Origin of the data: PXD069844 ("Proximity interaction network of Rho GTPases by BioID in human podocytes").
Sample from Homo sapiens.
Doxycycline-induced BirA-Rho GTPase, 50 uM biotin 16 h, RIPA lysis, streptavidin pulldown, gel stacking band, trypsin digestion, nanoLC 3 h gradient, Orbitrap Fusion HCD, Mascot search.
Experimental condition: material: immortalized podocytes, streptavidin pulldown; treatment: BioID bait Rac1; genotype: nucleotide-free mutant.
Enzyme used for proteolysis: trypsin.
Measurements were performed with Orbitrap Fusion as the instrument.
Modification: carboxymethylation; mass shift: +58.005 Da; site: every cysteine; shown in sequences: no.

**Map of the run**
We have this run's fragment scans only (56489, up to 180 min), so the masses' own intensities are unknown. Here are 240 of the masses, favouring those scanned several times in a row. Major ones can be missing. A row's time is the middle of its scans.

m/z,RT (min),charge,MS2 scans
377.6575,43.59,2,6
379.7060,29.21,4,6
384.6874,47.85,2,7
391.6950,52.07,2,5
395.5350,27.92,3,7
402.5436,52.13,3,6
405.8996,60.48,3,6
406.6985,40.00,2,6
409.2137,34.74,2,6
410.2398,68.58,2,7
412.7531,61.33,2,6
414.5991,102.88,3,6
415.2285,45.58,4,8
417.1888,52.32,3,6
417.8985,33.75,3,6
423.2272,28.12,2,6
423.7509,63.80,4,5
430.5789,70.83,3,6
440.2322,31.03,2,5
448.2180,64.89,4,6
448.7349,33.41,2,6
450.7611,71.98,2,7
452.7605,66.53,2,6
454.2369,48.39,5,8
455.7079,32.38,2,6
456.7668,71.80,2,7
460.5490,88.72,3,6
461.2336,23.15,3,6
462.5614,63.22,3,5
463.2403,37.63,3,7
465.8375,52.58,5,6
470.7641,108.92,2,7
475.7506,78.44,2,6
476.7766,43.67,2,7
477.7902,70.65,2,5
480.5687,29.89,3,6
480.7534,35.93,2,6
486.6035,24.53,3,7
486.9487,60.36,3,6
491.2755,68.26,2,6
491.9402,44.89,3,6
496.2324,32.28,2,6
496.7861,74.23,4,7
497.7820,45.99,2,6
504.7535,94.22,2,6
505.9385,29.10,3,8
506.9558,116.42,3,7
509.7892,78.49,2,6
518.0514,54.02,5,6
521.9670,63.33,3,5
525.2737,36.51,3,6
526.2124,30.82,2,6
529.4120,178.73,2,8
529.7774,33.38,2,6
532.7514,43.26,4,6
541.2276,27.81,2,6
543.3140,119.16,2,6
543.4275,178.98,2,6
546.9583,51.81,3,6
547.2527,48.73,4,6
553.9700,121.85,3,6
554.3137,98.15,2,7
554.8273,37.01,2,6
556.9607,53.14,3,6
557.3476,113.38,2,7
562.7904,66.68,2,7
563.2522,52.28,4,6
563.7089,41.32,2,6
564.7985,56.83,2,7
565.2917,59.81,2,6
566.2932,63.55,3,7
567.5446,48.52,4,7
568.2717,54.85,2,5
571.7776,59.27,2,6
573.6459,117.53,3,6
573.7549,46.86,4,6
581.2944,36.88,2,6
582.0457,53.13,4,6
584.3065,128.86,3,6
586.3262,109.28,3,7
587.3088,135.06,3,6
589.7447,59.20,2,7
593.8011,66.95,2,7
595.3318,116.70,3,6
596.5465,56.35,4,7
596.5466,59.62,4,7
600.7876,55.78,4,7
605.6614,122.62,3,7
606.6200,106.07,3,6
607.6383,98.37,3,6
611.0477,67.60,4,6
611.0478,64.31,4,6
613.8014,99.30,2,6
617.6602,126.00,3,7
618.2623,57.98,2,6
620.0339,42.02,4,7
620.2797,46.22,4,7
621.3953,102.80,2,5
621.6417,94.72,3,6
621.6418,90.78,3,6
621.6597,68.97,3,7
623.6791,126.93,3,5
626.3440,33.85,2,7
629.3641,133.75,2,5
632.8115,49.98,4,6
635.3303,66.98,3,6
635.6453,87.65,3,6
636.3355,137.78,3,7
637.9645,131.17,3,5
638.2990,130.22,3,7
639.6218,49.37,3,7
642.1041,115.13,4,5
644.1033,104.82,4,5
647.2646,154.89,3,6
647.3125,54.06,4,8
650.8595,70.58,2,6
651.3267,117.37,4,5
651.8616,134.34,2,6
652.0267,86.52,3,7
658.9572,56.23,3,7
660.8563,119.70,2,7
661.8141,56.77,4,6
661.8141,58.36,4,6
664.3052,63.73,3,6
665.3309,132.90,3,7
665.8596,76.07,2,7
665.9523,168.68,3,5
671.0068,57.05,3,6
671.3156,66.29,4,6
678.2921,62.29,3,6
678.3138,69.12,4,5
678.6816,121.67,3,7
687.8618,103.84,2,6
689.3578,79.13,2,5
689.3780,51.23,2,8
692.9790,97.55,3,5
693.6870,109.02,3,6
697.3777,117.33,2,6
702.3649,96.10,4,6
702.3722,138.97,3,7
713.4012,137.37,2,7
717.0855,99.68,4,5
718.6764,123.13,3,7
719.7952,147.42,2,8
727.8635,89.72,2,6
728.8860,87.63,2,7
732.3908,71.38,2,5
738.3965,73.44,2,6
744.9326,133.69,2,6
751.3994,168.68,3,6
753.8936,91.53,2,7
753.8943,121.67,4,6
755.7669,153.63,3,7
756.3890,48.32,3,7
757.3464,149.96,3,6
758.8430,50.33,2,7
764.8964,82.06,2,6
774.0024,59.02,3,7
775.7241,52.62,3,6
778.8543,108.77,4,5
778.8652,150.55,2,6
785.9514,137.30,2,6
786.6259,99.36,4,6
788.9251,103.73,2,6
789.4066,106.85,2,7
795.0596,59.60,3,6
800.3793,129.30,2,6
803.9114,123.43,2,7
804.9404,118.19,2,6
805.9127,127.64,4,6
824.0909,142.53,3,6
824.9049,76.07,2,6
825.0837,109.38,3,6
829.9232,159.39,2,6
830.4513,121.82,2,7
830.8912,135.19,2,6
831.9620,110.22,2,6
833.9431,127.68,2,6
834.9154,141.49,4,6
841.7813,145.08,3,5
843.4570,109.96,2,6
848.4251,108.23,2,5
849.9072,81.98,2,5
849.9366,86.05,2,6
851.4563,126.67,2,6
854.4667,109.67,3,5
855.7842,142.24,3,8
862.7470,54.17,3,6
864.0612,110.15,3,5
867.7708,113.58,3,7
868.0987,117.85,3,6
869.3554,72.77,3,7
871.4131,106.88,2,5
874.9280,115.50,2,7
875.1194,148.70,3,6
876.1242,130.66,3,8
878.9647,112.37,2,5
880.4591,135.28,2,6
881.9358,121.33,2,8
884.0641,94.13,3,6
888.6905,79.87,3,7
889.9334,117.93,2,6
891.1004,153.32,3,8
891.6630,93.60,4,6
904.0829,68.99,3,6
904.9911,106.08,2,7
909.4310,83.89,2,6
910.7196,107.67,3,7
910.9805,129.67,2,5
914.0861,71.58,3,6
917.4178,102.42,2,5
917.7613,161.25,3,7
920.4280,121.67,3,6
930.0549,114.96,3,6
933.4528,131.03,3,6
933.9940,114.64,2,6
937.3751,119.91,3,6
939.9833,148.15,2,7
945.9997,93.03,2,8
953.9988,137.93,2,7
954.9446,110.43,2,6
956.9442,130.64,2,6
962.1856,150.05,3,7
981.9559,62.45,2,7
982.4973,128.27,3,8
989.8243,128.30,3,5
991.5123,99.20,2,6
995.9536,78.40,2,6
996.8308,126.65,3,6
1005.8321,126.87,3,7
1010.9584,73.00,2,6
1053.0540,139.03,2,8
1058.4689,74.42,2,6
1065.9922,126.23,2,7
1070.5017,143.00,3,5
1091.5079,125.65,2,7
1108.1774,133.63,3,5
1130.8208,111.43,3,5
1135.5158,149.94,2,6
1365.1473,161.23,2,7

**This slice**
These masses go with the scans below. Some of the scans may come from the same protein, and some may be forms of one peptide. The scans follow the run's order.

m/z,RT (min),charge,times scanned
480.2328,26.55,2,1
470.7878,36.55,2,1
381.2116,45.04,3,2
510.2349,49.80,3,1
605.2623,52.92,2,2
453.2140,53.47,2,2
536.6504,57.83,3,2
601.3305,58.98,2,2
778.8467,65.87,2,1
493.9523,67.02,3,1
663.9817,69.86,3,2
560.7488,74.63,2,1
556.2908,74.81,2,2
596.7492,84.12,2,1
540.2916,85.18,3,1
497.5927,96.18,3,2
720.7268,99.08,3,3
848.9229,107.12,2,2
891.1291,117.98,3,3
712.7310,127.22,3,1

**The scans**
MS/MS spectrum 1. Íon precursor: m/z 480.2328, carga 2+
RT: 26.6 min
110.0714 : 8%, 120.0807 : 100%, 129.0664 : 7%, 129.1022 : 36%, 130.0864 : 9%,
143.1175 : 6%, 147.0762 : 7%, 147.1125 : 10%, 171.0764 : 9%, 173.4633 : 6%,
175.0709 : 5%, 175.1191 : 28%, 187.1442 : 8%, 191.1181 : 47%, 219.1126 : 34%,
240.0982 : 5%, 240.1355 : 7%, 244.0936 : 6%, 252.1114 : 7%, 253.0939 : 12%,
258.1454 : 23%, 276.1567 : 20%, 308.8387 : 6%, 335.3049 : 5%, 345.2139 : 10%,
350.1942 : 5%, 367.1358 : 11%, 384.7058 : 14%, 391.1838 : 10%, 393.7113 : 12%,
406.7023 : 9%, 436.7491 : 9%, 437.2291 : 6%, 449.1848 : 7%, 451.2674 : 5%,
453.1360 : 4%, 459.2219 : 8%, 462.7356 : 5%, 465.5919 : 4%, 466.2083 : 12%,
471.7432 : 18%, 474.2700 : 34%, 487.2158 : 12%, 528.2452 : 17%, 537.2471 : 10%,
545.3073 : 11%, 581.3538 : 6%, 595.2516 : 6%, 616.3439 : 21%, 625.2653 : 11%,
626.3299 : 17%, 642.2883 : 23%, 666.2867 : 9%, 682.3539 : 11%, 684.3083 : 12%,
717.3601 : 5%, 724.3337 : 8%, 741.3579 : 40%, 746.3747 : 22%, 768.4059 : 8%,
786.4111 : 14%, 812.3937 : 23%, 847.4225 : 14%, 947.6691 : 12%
Assignments: imm(H) (110.0714), imm(F) (120.0807), y1-H2O (129.1022), y1-NH3 (130.0864), y1 (147.1125), a2 (191.1181), b2 (219.1126), int NH (252.1114), int HD (253.0939), y2-H2O (258.1454), y2 (276.1567), int NHD (367.1358), y3 (391.1838), y7²⁺ (406.7023), int VNHD (466.2083), y4 (528.2452), y5-NH3 (625.2653), y5 (642.2883), b6 (684.3083), y6-NH3 (724.3337), y6 (741.3579), y7 (812.3937)
First choice: FAVNHDEK, 99%
From: Rho GTPase-activating protein 12 (ARHGAP12, Q8IWW6)

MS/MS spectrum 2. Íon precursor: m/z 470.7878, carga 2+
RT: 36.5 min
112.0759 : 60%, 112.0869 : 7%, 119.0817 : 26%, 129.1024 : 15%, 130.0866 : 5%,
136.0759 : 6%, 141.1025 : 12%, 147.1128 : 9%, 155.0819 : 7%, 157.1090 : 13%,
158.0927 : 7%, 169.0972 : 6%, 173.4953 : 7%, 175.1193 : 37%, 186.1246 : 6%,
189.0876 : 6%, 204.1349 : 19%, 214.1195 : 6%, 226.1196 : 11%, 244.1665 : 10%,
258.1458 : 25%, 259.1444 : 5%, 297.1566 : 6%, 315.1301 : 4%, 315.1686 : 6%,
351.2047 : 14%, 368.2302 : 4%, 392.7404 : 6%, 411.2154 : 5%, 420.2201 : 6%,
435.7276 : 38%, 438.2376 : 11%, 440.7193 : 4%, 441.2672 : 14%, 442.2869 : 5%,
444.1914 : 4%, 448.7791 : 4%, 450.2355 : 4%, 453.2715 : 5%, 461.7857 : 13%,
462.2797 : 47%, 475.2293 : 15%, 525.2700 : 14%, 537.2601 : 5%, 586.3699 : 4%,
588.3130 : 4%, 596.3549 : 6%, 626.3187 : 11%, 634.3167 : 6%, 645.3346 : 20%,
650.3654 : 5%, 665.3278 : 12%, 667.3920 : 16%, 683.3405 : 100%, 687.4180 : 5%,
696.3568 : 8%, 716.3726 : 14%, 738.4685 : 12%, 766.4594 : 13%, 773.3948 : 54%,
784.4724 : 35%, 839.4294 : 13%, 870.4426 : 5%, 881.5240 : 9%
Assignments: imm(R-NH3) (112.0869), y1-H2O (157.1090), y1-NH3 (158.0927), y1 (175.1193), y7²⁺ (392.7404), precursor-H2O²⁺ (461.7857), precursor-NH3²⁺ (462.2797), y5 (586.3699), b5 (596.3549), b6-NH3 (650.3654), b6 (667.3920), y6 (687.4180), a7 (738.4685), b7 (766.4594), y7 (784.4724)
First choice: RPTLQAVR, 99%
From: Rho GTPase-activating protein 12 (ARHGAP12, Q8IWW6)
Looks chimeric with: APGAGLGQDR, charge 2, m/z 471.24; its peaks: b2 (169.0972), b3 (226.1196), b4 (297.1566), y4 (475.2293), y5 (588.3130), y6 (645.3346), y7 (716.3726), y8 (773.3948), y9 (870.4426)

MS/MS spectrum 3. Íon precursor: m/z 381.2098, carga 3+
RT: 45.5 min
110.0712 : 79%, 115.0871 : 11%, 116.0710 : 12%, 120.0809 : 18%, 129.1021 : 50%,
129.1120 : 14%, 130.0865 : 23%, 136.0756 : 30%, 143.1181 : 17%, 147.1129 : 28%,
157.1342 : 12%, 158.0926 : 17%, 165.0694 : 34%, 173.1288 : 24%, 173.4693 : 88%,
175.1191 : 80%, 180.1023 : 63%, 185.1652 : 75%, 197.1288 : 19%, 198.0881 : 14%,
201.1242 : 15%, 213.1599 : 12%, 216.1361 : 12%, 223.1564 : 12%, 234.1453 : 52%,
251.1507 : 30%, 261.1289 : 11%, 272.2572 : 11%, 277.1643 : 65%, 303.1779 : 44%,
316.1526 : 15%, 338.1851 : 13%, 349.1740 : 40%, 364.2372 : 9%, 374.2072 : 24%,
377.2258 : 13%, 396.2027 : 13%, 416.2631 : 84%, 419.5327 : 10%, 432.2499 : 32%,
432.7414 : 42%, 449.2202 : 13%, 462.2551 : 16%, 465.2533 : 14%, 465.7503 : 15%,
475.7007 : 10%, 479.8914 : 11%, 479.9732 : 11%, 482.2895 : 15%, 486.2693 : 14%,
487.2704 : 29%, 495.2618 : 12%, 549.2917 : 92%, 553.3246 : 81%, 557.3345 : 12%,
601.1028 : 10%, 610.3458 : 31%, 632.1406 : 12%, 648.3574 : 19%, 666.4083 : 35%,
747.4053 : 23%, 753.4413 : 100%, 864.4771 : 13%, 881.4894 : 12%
Assignments: imm(H) (110.0712), y1-NH3 (158.0926), y1 (175.1191), b2-CH4SO (197.1288), b2 (261.1289), y4²⁺ (277.1643), y2 (303.1779), int SLH (338.1851), int LHL (364.2372), y6²⁺ (377.2258), y3 (416.2631), y7-H2O²⁺ (432.2499), y7-NH3²⁺ (432.7414), y4 (553.3246), y5 (666.4083), y6 (753.4413), y7-NH3 (864.4771), y7 (881.4894)
First choice: IM[Oxidation]QSLHLQR, 99%
From: Rho GTPase-activating protein 12 (ARHGAP12, Q8IWW6)

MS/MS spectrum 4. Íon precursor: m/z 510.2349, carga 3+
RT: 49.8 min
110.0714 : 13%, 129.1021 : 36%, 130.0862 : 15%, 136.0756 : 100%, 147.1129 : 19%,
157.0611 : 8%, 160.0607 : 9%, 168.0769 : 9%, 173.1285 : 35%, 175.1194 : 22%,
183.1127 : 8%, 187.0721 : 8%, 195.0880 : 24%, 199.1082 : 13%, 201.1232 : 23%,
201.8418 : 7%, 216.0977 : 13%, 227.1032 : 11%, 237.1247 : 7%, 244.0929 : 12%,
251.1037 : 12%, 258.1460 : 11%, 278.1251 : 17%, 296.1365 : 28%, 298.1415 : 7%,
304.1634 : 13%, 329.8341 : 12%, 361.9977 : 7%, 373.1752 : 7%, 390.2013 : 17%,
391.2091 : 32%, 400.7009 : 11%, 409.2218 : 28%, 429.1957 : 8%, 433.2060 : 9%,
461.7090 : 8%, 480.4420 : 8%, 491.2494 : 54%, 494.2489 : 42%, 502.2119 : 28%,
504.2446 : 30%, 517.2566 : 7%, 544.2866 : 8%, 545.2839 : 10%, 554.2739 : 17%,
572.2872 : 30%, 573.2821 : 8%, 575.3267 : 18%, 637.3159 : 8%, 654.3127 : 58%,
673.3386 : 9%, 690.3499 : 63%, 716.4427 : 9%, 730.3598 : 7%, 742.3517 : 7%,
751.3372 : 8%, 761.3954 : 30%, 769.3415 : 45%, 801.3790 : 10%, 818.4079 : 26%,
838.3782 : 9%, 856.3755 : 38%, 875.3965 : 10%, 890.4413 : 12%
Assignments: imm(H) (110.0714), y1-H2O (129.1021), y1-NH3 (130.0862), imm(Y) (136.0756), y1 (147.1129), b2 (195.0880), int TN (216.0977), y4-H2O²⁺ (237.1247), int NE (244.0929), y2-H2O (258.1460), b3-H2O (278.1251), b3 (296.1365), y3-NH3 (373.1752), y3 (390.2013), b4-H2O (391.2091), b4 (409.2218), b8-H2O²⁺ (429.1957), y4 (491.2494), b5-H2O (554.2739), b5 (572.2872), y5 (654.3127), b6 (673.3386), b7-H2O (742.3517), y6-H2O (751.3372), y6 (769.3415), y7 (856.3755), b8 (875.3965)
First choice: GHTLYTSDYTNEK, 99%
From: Rho GTPase-activating protein 12 (ARHGAP12, Q8IWW6)
Looks chimeric with: SLQSVAEER, charge 2, m/z 509.76; its peaks: y1 (175.1194), b2 (201.1232), y2 (304.1634), y3 (433.2060), y4 (504.2446), y6 (690.3499), y7 (818.4079)

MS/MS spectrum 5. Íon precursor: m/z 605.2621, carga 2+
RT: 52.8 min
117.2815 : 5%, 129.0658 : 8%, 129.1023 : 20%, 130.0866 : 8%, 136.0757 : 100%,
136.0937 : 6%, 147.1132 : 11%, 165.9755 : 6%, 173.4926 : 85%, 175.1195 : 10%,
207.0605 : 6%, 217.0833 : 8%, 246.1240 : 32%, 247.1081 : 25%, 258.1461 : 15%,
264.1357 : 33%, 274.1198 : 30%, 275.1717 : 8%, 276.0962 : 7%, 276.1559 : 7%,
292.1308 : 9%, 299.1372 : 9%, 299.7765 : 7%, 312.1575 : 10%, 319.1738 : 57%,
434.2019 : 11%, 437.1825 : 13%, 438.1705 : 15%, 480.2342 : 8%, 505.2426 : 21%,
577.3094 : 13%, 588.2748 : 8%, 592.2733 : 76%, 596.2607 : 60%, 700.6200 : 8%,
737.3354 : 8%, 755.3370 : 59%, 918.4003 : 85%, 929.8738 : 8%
Assignments: imm(Y) (136.0757), y1 (175.1195), a2 (264.1357), b2-H2O (274.1198), b2 (292.1308), y3 (319.1738), y4 (434.2019), b3-H2O (437.1825), b3-NH3 (438.1705), y5 (505.2426), y6 (592.2733), precursor-H2O²⁺ (596.2607), y7 (755.3370), y8 (918.4003)
First choice: QYYYSADGSR, 99%
From: Rho GTPase-activating protein 12 (ARHGAP12, Q8IWW6)

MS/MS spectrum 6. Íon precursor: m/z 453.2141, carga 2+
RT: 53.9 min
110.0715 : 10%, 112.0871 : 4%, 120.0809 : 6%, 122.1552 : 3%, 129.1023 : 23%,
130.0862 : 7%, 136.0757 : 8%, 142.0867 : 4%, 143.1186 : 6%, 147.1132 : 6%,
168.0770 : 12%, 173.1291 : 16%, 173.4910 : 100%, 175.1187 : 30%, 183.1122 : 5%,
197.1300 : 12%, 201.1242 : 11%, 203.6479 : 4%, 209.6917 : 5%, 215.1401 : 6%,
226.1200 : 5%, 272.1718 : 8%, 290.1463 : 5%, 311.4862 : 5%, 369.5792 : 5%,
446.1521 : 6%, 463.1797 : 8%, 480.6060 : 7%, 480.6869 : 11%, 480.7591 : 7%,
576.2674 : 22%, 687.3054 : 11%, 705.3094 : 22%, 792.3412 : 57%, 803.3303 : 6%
Assignments: y1-H2O (129.1023), y1-NH3 (130.0862), y1 (147.1132), a2 (173.1291), b2-H2O (183.1122), b2 (201.1242), y6 (576.2674), y7 (705.3094), y8 (792.3412)
First choice: LSEGDGAEK, 99%
From: Glucagon-like peptide 2 receptor (GLP2R, O95838)

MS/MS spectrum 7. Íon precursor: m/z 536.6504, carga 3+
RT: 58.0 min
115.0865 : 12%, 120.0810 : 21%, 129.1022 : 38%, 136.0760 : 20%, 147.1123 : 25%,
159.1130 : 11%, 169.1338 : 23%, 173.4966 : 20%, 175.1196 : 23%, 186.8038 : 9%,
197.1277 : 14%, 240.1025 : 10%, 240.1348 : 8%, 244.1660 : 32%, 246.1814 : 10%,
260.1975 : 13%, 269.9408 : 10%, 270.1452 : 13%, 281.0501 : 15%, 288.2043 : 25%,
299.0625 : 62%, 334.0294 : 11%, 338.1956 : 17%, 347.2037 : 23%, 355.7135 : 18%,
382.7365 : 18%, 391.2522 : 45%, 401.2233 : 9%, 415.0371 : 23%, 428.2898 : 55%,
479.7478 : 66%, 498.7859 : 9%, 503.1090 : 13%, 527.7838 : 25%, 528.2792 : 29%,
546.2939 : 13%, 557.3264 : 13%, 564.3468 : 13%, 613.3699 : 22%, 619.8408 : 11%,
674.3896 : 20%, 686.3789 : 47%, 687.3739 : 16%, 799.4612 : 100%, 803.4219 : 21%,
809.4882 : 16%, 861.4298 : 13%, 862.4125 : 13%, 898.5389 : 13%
Assignments: b2²⁺ (129.1022), y1 (147.1123), y2 (260.1975), b6-NH3²⁺ (347.2037), b6²⁺ (355.7135), y4 (428.2898), y5 (557.3264), b5 (613.3699), y6 (686.3789), y7 (799.4612), b7 (809.4882), y8 (898.5389)
First choice: KKVEQPVIEEPALK, 99%
From: Lysine-rich nucleolar protein 1 (KNOP1, Q1ED39)

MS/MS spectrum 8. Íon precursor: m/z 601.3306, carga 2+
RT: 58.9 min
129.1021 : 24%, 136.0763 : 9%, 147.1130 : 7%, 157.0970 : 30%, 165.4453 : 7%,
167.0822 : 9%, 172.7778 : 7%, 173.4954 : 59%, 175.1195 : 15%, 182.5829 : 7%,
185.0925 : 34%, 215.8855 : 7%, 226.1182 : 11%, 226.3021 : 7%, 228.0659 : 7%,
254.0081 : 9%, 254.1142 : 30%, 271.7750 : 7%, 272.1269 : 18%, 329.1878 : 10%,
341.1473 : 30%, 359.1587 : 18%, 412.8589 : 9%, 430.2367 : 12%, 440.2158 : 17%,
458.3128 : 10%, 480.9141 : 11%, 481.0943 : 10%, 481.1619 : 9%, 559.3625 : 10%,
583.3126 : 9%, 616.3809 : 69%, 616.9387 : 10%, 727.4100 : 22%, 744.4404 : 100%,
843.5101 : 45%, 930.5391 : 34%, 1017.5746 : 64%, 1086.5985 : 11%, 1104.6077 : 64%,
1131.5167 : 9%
Assignments: a2 (157.0970), b2-H2O (167.0822), y1 (175.1195), b2 (185.0925), b3-H2O (254.1142), b3 (272.1269), b4-H2O (341.1473), b4 (359.1587), b5-H2O (440.2158), y4 (458.3128), y5 (559.3625), y6 (616.3809), y7-NH3 (727.4100), y7 (744.4404), y8 (843.5101), y9 (930.5391), y10 (1017.5746), y11-H2O (1086.5985), y11 (1104.6077)
First choice: PSSSVQGTGLIR, 99%
From: Rho GTPase-activating protein 12 (ARHGAP12, Q8IWW6)

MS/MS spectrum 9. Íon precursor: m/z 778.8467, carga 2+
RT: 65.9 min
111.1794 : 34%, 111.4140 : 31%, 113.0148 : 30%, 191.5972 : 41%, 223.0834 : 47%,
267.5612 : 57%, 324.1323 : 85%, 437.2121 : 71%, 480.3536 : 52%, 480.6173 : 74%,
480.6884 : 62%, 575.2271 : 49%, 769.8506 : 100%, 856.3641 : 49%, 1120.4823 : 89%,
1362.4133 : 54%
Assignments: b2 (223.0834), b3 (324.1323), b4 (437.2121), precursor-H2O²⁺ (769.8506), y7 (856.3641), y9 (1120.4823)
First choice: [Formyl]-GHTLYTSDYTNEK, 30%
From: Rho GTPase-activating protein 12 (ARHGAP12, Q8IWW6), if the peptide is right

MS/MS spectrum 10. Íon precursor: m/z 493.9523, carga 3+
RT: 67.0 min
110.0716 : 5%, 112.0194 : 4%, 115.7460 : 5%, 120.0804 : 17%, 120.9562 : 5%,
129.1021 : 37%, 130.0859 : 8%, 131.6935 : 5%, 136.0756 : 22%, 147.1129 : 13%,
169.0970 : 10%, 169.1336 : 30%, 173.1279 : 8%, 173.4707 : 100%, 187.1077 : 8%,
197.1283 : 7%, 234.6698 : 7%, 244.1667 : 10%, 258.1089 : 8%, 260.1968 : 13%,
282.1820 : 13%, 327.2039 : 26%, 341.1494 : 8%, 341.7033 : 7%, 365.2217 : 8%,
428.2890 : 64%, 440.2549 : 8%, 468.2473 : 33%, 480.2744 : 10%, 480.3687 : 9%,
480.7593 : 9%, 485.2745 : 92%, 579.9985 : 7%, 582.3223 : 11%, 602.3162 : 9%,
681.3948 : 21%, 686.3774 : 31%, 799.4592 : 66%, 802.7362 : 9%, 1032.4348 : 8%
Compared with scan 7, this peptide measures about 128.09 Da lighter. Recurring here: that scan's y1, y2, y4, y6 and y7. Shifted by that mass: that scan's b5 to 485.2745 (b4 here), b7 to 681.3948 (b6 here).
Assignments: y1-H2O (129.1021), y1-NH3 (130.0859), y1 (147.1129), int PA (169.0970), int PV-CO (169.1336), int PV (197.1283), int EQ (258.1089), y2 (260.1968), int PAL (282.1820), y4 (428.2890), b4-NH3 (468.2473), b4 (485.2745), b5 (582.3223), b11-NH3²⁺ (602.3162), b6 (681.3948), y6 (686.3774), y7 (799.4592)
First choice: KVEQPVIEEPALK, 99%
From: Lysine-rich nucleolar protein 1 (KNOP1, Q1ED39)

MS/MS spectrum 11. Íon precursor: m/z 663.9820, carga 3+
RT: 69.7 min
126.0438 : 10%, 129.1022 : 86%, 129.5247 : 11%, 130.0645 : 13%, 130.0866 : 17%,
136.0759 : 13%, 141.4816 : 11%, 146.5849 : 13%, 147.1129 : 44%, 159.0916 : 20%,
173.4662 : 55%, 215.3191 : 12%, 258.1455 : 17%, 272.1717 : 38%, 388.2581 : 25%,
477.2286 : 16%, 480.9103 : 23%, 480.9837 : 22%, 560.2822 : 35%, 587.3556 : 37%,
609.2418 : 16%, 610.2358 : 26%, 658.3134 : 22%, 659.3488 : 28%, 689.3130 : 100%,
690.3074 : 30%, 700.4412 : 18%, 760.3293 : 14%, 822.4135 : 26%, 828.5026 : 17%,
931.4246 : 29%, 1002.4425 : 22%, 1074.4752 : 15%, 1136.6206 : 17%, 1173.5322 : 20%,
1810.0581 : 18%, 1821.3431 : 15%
Assignments: y1-H2O (129.1022), y1-NH3 (130.0866), y1 (147.1129), imm(W) (159.0916), y4 (477.2286), precursor-NH3³⁺ (658.3134), y6 (689.3130), b6 (760.3293), y15²⁺ (931.4246), b8 (1074.4752), b9 (1173.5322)
First choice: KTNDDWWQVKPDENSK, 90%
From: Rho GTPase-activating protein 12 (ARHGAP12, Q8IWW6)

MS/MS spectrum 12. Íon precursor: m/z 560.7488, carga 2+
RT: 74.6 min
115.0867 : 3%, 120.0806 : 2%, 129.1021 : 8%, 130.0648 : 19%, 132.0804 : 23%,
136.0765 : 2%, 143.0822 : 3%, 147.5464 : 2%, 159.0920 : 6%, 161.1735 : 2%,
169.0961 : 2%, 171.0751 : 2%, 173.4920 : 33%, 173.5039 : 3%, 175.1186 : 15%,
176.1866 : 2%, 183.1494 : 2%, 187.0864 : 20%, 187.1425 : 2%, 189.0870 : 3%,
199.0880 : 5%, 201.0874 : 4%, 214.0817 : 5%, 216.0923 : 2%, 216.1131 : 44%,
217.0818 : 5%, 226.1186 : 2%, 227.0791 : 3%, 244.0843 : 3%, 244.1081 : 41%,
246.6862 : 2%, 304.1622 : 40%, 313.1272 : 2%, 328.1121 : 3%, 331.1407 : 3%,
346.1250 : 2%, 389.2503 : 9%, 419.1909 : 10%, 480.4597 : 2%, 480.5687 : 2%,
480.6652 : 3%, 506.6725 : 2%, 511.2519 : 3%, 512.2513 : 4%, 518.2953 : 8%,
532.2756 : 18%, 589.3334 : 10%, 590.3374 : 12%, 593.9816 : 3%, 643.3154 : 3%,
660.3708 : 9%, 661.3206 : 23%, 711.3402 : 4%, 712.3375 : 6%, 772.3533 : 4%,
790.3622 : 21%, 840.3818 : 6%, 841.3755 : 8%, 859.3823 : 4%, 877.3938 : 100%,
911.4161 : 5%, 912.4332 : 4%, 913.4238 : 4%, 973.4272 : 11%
Assignments: imm(W) (159.0920), y1 (175.1186), int SE-CO (189.0870), a2 (216.1131), int SE (217.0818), b2 (244.1081), y2 (304.1622), b3-H2O (313.1272), b3 (331.1407), int SEE (346.1250), y3 (419.1909), y4 (532.2756), y5-H2O (643.3154), y5 (661.3206), y6-H2O (772.3533), y6 (790.3622), y7-H2O (859.3823), y7 (877.3938)
First choice: GWSEELDER, 99%
From: Rho GTPase-activating protein 12 (ARHGAP12, Q8IWW6)

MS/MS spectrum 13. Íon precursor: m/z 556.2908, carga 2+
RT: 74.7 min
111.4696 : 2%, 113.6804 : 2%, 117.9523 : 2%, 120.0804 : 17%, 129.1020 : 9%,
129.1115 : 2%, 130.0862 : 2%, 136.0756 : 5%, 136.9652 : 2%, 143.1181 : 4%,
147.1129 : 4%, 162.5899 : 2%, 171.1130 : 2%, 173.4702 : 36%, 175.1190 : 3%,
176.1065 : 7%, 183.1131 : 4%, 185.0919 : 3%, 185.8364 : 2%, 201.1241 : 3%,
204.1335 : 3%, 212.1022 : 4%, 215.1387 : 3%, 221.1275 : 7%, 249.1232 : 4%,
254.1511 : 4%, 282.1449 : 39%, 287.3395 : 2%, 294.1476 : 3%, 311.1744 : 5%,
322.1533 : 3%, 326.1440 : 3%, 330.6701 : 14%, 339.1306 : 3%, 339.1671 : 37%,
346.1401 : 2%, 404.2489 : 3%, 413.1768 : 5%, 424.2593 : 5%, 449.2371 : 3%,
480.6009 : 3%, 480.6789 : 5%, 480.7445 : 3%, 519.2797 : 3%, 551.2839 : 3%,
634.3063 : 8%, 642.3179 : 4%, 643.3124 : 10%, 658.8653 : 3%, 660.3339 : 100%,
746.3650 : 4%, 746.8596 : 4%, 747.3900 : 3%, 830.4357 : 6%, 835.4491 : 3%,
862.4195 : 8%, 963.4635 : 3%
Assignments: y1-H2O (129.1020), y1-NH3 (130.0862), int VA-CO (143.1181), y1 (147.1129), int VA (171.1130), a2 (183.1131), int PN (212.1022), a3 (254.1511), b3 (282.1449), a4 (311.1744), y6-NH3²⁺ (322.1533), int PNN (326.1440), y6²⁺ (330.6701), b4 (339.1671), int PNNS (413.1768), y4 (449.2371), y6-H2O (642.3179), y6-NH3 (643.3124), y6 (660.3339), y8 (830.4357)
First choice: [Gln->pyro-Glu]-QVAGLPNNSTK, 99%
From: Rho GTPase-activating protein 12 (ARHGAP12, Q8IWW6)

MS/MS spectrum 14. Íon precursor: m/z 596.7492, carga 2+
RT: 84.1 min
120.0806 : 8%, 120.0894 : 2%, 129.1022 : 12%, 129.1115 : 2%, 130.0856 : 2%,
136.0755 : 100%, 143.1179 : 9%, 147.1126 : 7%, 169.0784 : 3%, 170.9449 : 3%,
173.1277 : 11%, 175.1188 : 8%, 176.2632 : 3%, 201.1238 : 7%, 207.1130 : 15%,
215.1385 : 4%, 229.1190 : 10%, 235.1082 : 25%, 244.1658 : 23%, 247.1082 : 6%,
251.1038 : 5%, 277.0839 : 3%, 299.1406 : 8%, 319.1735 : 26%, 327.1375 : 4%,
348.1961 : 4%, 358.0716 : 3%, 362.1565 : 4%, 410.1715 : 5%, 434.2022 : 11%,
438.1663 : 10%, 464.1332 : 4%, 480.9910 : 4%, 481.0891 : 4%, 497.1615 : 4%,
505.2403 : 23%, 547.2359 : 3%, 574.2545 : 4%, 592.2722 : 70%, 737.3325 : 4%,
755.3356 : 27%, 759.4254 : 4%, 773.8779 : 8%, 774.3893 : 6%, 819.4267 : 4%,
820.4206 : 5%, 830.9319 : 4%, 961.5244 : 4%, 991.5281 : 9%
Relative to scan 5, the neutral mass is about 17.03 Da lighter. Recurring here: that scan's y1, y3, y4, y5, y6 and y7.
Assignments: imm(Y) (136.0755), y1 (175.1188), a2 (247.1082), int YS (251.1038), int YY-CO (299.1406), y3 (319.1735), int YY (327.1375), a3 (410.1715), y4 (434.2022), b3 (438.1663), y5 (505.2403), y6-H2O (574.2545), y6 (592.2722), y7-H2O (737.3325), y7 (755.3356)
First choice: [Gln->pyro-Glu]-QYYYSADGSR, 99%
From: Rho GTPase-activating protein 12 (ARHGAP12, Q8IWW6)

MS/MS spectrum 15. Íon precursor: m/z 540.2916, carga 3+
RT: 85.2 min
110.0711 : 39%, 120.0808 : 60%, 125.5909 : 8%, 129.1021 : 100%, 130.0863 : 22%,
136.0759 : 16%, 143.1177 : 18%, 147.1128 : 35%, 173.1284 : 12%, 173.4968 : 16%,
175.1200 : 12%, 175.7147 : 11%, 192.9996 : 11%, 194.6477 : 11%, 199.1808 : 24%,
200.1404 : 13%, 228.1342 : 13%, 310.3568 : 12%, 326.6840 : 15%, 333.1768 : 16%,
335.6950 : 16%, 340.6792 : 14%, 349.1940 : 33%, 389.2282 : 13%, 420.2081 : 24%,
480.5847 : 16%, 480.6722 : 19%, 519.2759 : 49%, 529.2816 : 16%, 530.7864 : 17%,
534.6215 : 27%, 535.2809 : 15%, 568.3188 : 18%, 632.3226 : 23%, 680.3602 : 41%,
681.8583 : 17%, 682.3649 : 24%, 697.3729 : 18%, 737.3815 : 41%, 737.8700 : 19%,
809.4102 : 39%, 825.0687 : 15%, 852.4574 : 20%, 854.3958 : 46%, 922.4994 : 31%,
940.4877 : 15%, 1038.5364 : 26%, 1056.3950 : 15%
Assignments: imm(H) (110.0711), b2-H2O²⁺ (120.0808), y1-H2O (129.1021), y1-NH3 (130.0863), y1 (147.1128), int QV-CO (200.1404), int QV (228.1342), y3 (333.1768), y6²⁺ (340.6792), b6²⁺ (349.1940), y4 (420.2081), precursor-NH3³⁺ (534.6215), b9-NH3²⁺ (535.2809), y11²⁺ (632.3226), y6 (680.3602), y12²⁺ (681.8583), y12²⁺ isotope (682.3649), b6 (697.3729), y13-NH3²⁺ (737.3815), y7 (809.4102), y8 (922.4994)
First choice: KQVFGHLEFLSGEK, 99%
From: Lysine-rich nucleolar protein 1 (KNOP1, Q1ED39)

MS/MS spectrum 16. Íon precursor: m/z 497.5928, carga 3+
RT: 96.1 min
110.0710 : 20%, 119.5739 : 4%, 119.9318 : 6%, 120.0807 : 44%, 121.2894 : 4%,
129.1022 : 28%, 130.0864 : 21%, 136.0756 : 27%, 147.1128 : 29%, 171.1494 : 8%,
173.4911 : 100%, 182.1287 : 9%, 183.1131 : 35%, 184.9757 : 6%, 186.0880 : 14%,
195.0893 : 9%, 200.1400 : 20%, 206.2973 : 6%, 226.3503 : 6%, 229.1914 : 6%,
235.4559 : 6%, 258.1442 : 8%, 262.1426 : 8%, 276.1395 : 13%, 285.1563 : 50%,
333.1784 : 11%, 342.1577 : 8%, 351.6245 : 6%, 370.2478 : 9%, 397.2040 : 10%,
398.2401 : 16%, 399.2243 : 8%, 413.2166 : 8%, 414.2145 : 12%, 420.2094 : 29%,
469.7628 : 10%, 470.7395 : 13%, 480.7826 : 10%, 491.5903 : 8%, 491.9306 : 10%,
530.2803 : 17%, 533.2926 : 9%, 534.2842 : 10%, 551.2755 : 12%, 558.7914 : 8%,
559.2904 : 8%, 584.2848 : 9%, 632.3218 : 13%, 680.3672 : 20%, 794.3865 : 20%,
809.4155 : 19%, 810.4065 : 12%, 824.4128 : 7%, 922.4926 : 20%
Compared with scan 15, the neutral mass is about 128.10 Da lighter. The peaks in common include scan 15's y1, y3, y4, y6, y7, y8 and y11²⁺.
Assignments: imm(H) (110.0710), imm(F) (120.0807), y1-H2O (129.1022), y1-NH3 (130.0864), y1 (147.1128), int GH (195.0893), a2 (200.1400), y2-H2O (258.1442), b5-H2O²⁺ (276.1395), y3 (333.1784), int FGH (342.1577), b7-H2O²⁺ (397.2040), b4-H2O (414.2145), y4 (420.2094), b8-H2O²⁺ (470.7395), precursor-H2O³⁺ (491.5903), y9²⁺ (530.2803), y5 (533.2926), b5-H2O (551.2755), y10²⁺ (558.7914), y10²⁺ isotope (559.2904), y11²⁺ (632.3218), y6 (680.3672), b7-NH3 (794.3865), y7 (809.4155), y8 (922.4926)
First choice: QVFGHLEFLSGEK, 99%
From: Lysine-rich nucleolar protein 1 (KNOP1, Q1ED39)

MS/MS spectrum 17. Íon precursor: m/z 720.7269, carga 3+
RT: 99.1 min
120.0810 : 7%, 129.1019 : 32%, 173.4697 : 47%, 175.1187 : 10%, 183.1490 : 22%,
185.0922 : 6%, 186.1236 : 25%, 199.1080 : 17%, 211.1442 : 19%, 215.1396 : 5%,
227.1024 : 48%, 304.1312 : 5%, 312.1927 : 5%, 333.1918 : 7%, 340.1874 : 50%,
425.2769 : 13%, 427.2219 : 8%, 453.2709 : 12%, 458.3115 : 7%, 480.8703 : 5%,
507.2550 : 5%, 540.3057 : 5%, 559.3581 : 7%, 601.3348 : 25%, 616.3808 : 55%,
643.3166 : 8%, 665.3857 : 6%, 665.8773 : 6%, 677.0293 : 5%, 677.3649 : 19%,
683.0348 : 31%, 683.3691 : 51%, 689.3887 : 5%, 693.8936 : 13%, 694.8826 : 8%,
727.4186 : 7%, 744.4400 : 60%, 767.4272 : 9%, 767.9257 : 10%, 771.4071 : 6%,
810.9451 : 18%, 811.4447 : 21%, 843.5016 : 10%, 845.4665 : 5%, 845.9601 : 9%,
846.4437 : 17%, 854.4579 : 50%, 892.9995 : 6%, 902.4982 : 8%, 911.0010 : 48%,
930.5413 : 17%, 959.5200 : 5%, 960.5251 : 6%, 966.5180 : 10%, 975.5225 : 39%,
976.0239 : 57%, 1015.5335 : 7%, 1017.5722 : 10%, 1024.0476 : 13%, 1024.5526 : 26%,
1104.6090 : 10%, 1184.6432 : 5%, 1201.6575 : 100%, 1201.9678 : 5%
Compared with scan 8, this peptide measures about 958.51 Da heavier. The peaks in common include that scan's y4, y5, y6, y7, y8, y9, y10 and y11.
Assignments: imm(F) (120.0810), y1 (175.1187), a2 (183.1490), int PS (185.0922), int GK (186.1236), int PE-CO (199.1080), b2 (211.1442), int PE (227.1024), a3 (312.1927), int FGK (333.1918), b3 (340.1874), a4 (425.2769), int PELS (427.2219), b4 (453.2709), y4 (458.3115), b5 (540.3057), y5 (559.3581), y12²⁺ (601.3348), y6 (616.3808), y13²⁺ (665.3857), y20³⁺ (683.0348), y20³⁺ isotope (683.3691), y14²⁺ (693.8936), y7-NH3 (727.4186), y7 (744.4400), y15²⁺ (767.4272), y15²⁺ isotope (767.9257), y16²⁺ (810.9451), y16²⁺ isotope (811.4447), y8 (843.5016), y17²⁺ (854.4579), y18-NH3²⁺ (902.4982), y18²⁺ (911.0010), y9 (930.5413), b9 (959.5200), b9 isotope (960.5251), y19-H2O²⁺ (966.5180), y19²⁺ (975.5225), y19²⁺ isotope (976.0239), y20-NH3²⁺ (1015.5335), y10 (1017.5722), y20²⁺ (1024.0476), y20²⁺ isotope (1024.5526), y11 (1104.6090), y12-NH3 (1184.6432), y12 (1201.6575)
First choice: LPELSSFGKPSSSVQGTGLIR, 99%
From: Rho GTPase-activating protein 12 (ARHGAP12, Q8IWW6)

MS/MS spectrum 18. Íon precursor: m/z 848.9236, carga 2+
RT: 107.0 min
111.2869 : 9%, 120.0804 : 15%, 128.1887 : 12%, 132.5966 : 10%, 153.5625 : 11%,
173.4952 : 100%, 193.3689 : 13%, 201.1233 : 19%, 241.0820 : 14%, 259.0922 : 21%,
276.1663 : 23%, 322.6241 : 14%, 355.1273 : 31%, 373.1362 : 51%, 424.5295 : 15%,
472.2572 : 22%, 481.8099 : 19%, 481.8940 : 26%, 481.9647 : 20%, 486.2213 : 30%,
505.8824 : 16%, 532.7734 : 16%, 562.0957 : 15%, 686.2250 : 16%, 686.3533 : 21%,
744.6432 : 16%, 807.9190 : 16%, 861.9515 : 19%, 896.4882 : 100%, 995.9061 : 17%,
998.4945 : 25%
Assignments: b2-H2O (241.0820), b2 (259.0922), b3-H2O (355.1273), b3 (373.1362), y4 (472.2572), b4 (486.2213), y6 (686.3533), y8 (896.4882)
First choice: [Formyl]-ETNLDSLPLVDTHSK, 40%
From: Vimentin (VIM, P08670), if the peptide is right

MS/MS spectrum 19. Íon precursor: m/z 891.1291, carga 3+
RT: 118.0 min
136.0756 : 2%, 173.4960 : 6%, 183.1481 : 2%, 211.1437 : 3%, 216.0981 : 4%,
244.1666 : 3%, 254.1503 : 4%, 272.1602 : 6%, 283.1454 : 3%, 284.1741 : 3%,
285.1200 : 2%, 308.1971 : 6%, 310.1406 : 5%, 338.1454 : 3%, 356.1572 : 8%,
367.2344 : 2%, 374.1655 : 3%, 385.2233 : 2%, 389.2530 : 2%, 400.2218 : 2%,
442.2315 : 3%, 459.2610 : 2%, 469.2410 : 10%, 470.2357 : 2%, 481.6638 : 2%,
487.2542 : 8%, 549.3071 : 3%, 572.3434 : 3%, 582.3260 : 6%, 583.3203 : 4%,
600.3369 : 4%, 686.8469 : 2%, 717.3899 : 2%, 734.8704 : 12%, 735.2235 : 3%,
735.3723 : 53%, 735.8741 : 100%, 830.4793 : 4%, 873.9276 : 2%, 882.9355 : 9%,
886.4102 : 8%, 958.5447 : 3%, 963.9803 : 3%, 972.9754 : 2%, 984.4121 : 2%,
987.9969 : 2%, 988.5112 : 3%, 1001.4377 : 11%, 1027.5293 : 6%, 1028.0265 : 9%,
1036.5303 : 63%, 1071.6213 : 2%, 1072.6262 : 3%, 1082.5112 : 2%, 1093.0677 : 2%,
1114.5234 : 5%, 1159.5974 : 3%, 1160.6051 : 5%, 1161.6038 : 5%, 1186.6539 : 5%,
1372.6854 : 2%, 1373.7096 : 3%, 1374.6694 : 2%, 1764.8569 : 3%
Assignments: int SAL-H2O (254.1503), int SAL (272.1602), y2 (284.1741), int LPP (308.1971), y3 (385.2233), int QSAL (400.2218), a5 (459.2610), b5-H2O (469.2410), b5 (487.2542), int PPLPGS (549.3071), a6 (572.3434), b6-H2O (582.3260), b6 (600.3369), y16-H2O²⁺ (873.9276), y16²⁺ (882.9355), y7 (886.4102), y8-NH3 (984.4121), y18²⁺ (987.9969), y8 (1001.4377), y19-H2O²⁺ (1027.5293), y19-NH3²⁺ (1028.0265), y19²⁺ (1036.5303), y20²⁺ (1093.0677), y9 (1114.5234), y16 (1764.8569)
First choice: ISQSALPPLPGSPAIQIN[Deamidated]GEWETHK, 90%
From: Rho GTPase-activating protein 12 (ARHGAP12, Q8IWW6)

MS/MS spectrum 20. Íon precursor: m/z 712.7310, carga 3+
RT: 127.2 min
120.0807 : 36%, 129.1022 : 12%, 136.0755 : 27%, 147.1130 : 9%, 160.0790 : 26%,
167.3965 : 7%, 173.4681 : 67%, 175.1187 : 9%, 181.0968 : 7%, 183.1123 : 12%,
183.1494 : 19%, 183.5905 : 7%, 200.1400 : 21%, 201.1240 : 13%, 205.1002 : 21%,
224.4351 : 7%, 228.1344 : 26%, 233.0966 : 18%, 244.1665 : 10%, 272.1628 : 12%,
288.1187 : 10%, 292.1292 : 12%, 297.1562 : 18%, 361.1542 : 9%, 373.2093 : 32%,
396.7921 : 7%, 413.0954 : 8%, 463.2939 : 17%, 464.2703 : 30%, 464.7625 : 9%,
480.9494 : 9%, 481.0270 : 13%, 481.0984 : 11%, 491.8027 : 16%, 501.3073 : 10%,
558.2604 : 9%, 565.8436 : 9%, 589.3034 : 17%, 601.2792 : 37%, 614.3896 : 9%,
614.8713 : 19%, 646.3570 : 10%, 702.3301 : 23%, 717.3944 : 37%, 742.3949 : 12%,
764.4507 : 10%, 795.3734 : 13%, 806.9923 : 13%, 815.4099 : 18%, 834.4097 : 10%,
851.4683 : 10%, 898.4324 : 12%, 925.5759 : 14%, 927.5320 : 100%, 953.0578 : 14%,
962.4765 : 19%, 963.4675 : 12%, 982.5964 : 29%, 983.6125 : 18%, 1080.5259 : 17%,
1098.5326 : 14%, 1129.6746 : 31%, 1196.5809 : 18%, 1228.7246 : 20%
Assignments: imm(F) (120.0807), y1-H2O (129.1022), imm(Y) (136.0755), y1 (147.1130), a2 (205.1002), b2 (233.0966), int SIA (272.1628), y3 (373.2093), y8²⁺ (463.2939), y9²⁺ (491.8027), y4 (501.3073), y5 (614.3896), y11²⁺ (614.8713), b7 (795.3734), y15²⁺ (806.9923), y8 (925.5759), y9 (982.5964), y10 (1129.6746), y11 (1228.7246)
First choice: MTYQSIAIVFGPTLLKPEK, 99%
From: Rho GTPase-activating protein 12 (ARHGAP12, Q8IWW6)

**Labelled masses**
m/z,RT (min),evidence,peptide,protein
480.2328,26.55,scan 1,FAVNHDEK,ARHGAP12
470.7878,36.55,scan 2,RPTLQAVR,ARHGAP12
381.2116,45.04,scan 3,IM[Oxidation]QSLHLQR,ARHGAP12
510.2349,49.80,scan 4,GHTLYTSDYTNEK,ARHGAP12
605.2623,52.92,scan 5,QYYYSADGSR,ARHGAP12
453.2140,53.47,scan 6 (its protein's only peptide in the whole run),LSEGDGAEK,GLP2R (rests on one peptide)
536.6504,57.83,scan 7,KKVEQPVIEEPALK,KNOP1
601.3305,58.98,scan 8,PSSSVQGTGLIR,ARHGAP12
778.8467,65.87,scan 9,[Formyl]-GHTLYTSDYTNEK (only a guess),"ARHGAP12, if the peptide is right"
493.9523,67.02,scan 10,KVEQPVIEEPALK,KNOP1
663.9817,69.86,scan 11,KTNDDWWQVKPDENSK,ARHGAP12
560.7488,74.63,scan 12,GWSEELDER,ARHGAP12
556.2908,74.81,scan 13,[Gln->pyro-Glu]-QVAGLPNNSTK,ARHGAP12
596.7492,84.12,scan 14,[Gln->pyro-Glu]-QYYYSADGSR,ARHGAP12
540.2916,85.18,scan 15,KQVFGHLEFLSGEK,KNOP1
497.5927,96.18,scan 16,QVFGHLEFLSGEK,KNOP1
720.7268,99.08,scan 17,LPELSSFGKPSSSVQGTGLIR,ARHGAP12
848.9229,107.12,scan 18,[Formyl]-ETNLDSLPLVDTHSK (only a guess),"VIM, if the peptide is right"
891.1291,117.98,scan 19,ISQSALPPLPGSPAIQIN[Deamidated]GEWETHK,ARHGAP12
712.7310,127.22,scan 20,MTYQSIAIVFGPTLLKPEK,ARHGAP12

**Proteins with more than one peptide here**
- Scans 1, 2, 3, 4, 5, 8, 11, 12, 13, 14, 17, 19 and 20: 12 peptides of Rho GTPase-activating protein 12 (ARHGAP12, Q8IWW6). These scans cover residues 45-60, 83-102, 110-130, 251-275, 342-363, 374-383, 637-644, 705-712 and 799-817 of its 846 residues. Scan 9 may belong here too.
- Scans 7, 10, 15 and 16: 4 peptides of Lysine-rich nucleolar protein 1 (KNOP1, Q1ED39). These scans cover residues 101-114 and 274-287 of its 458 residues.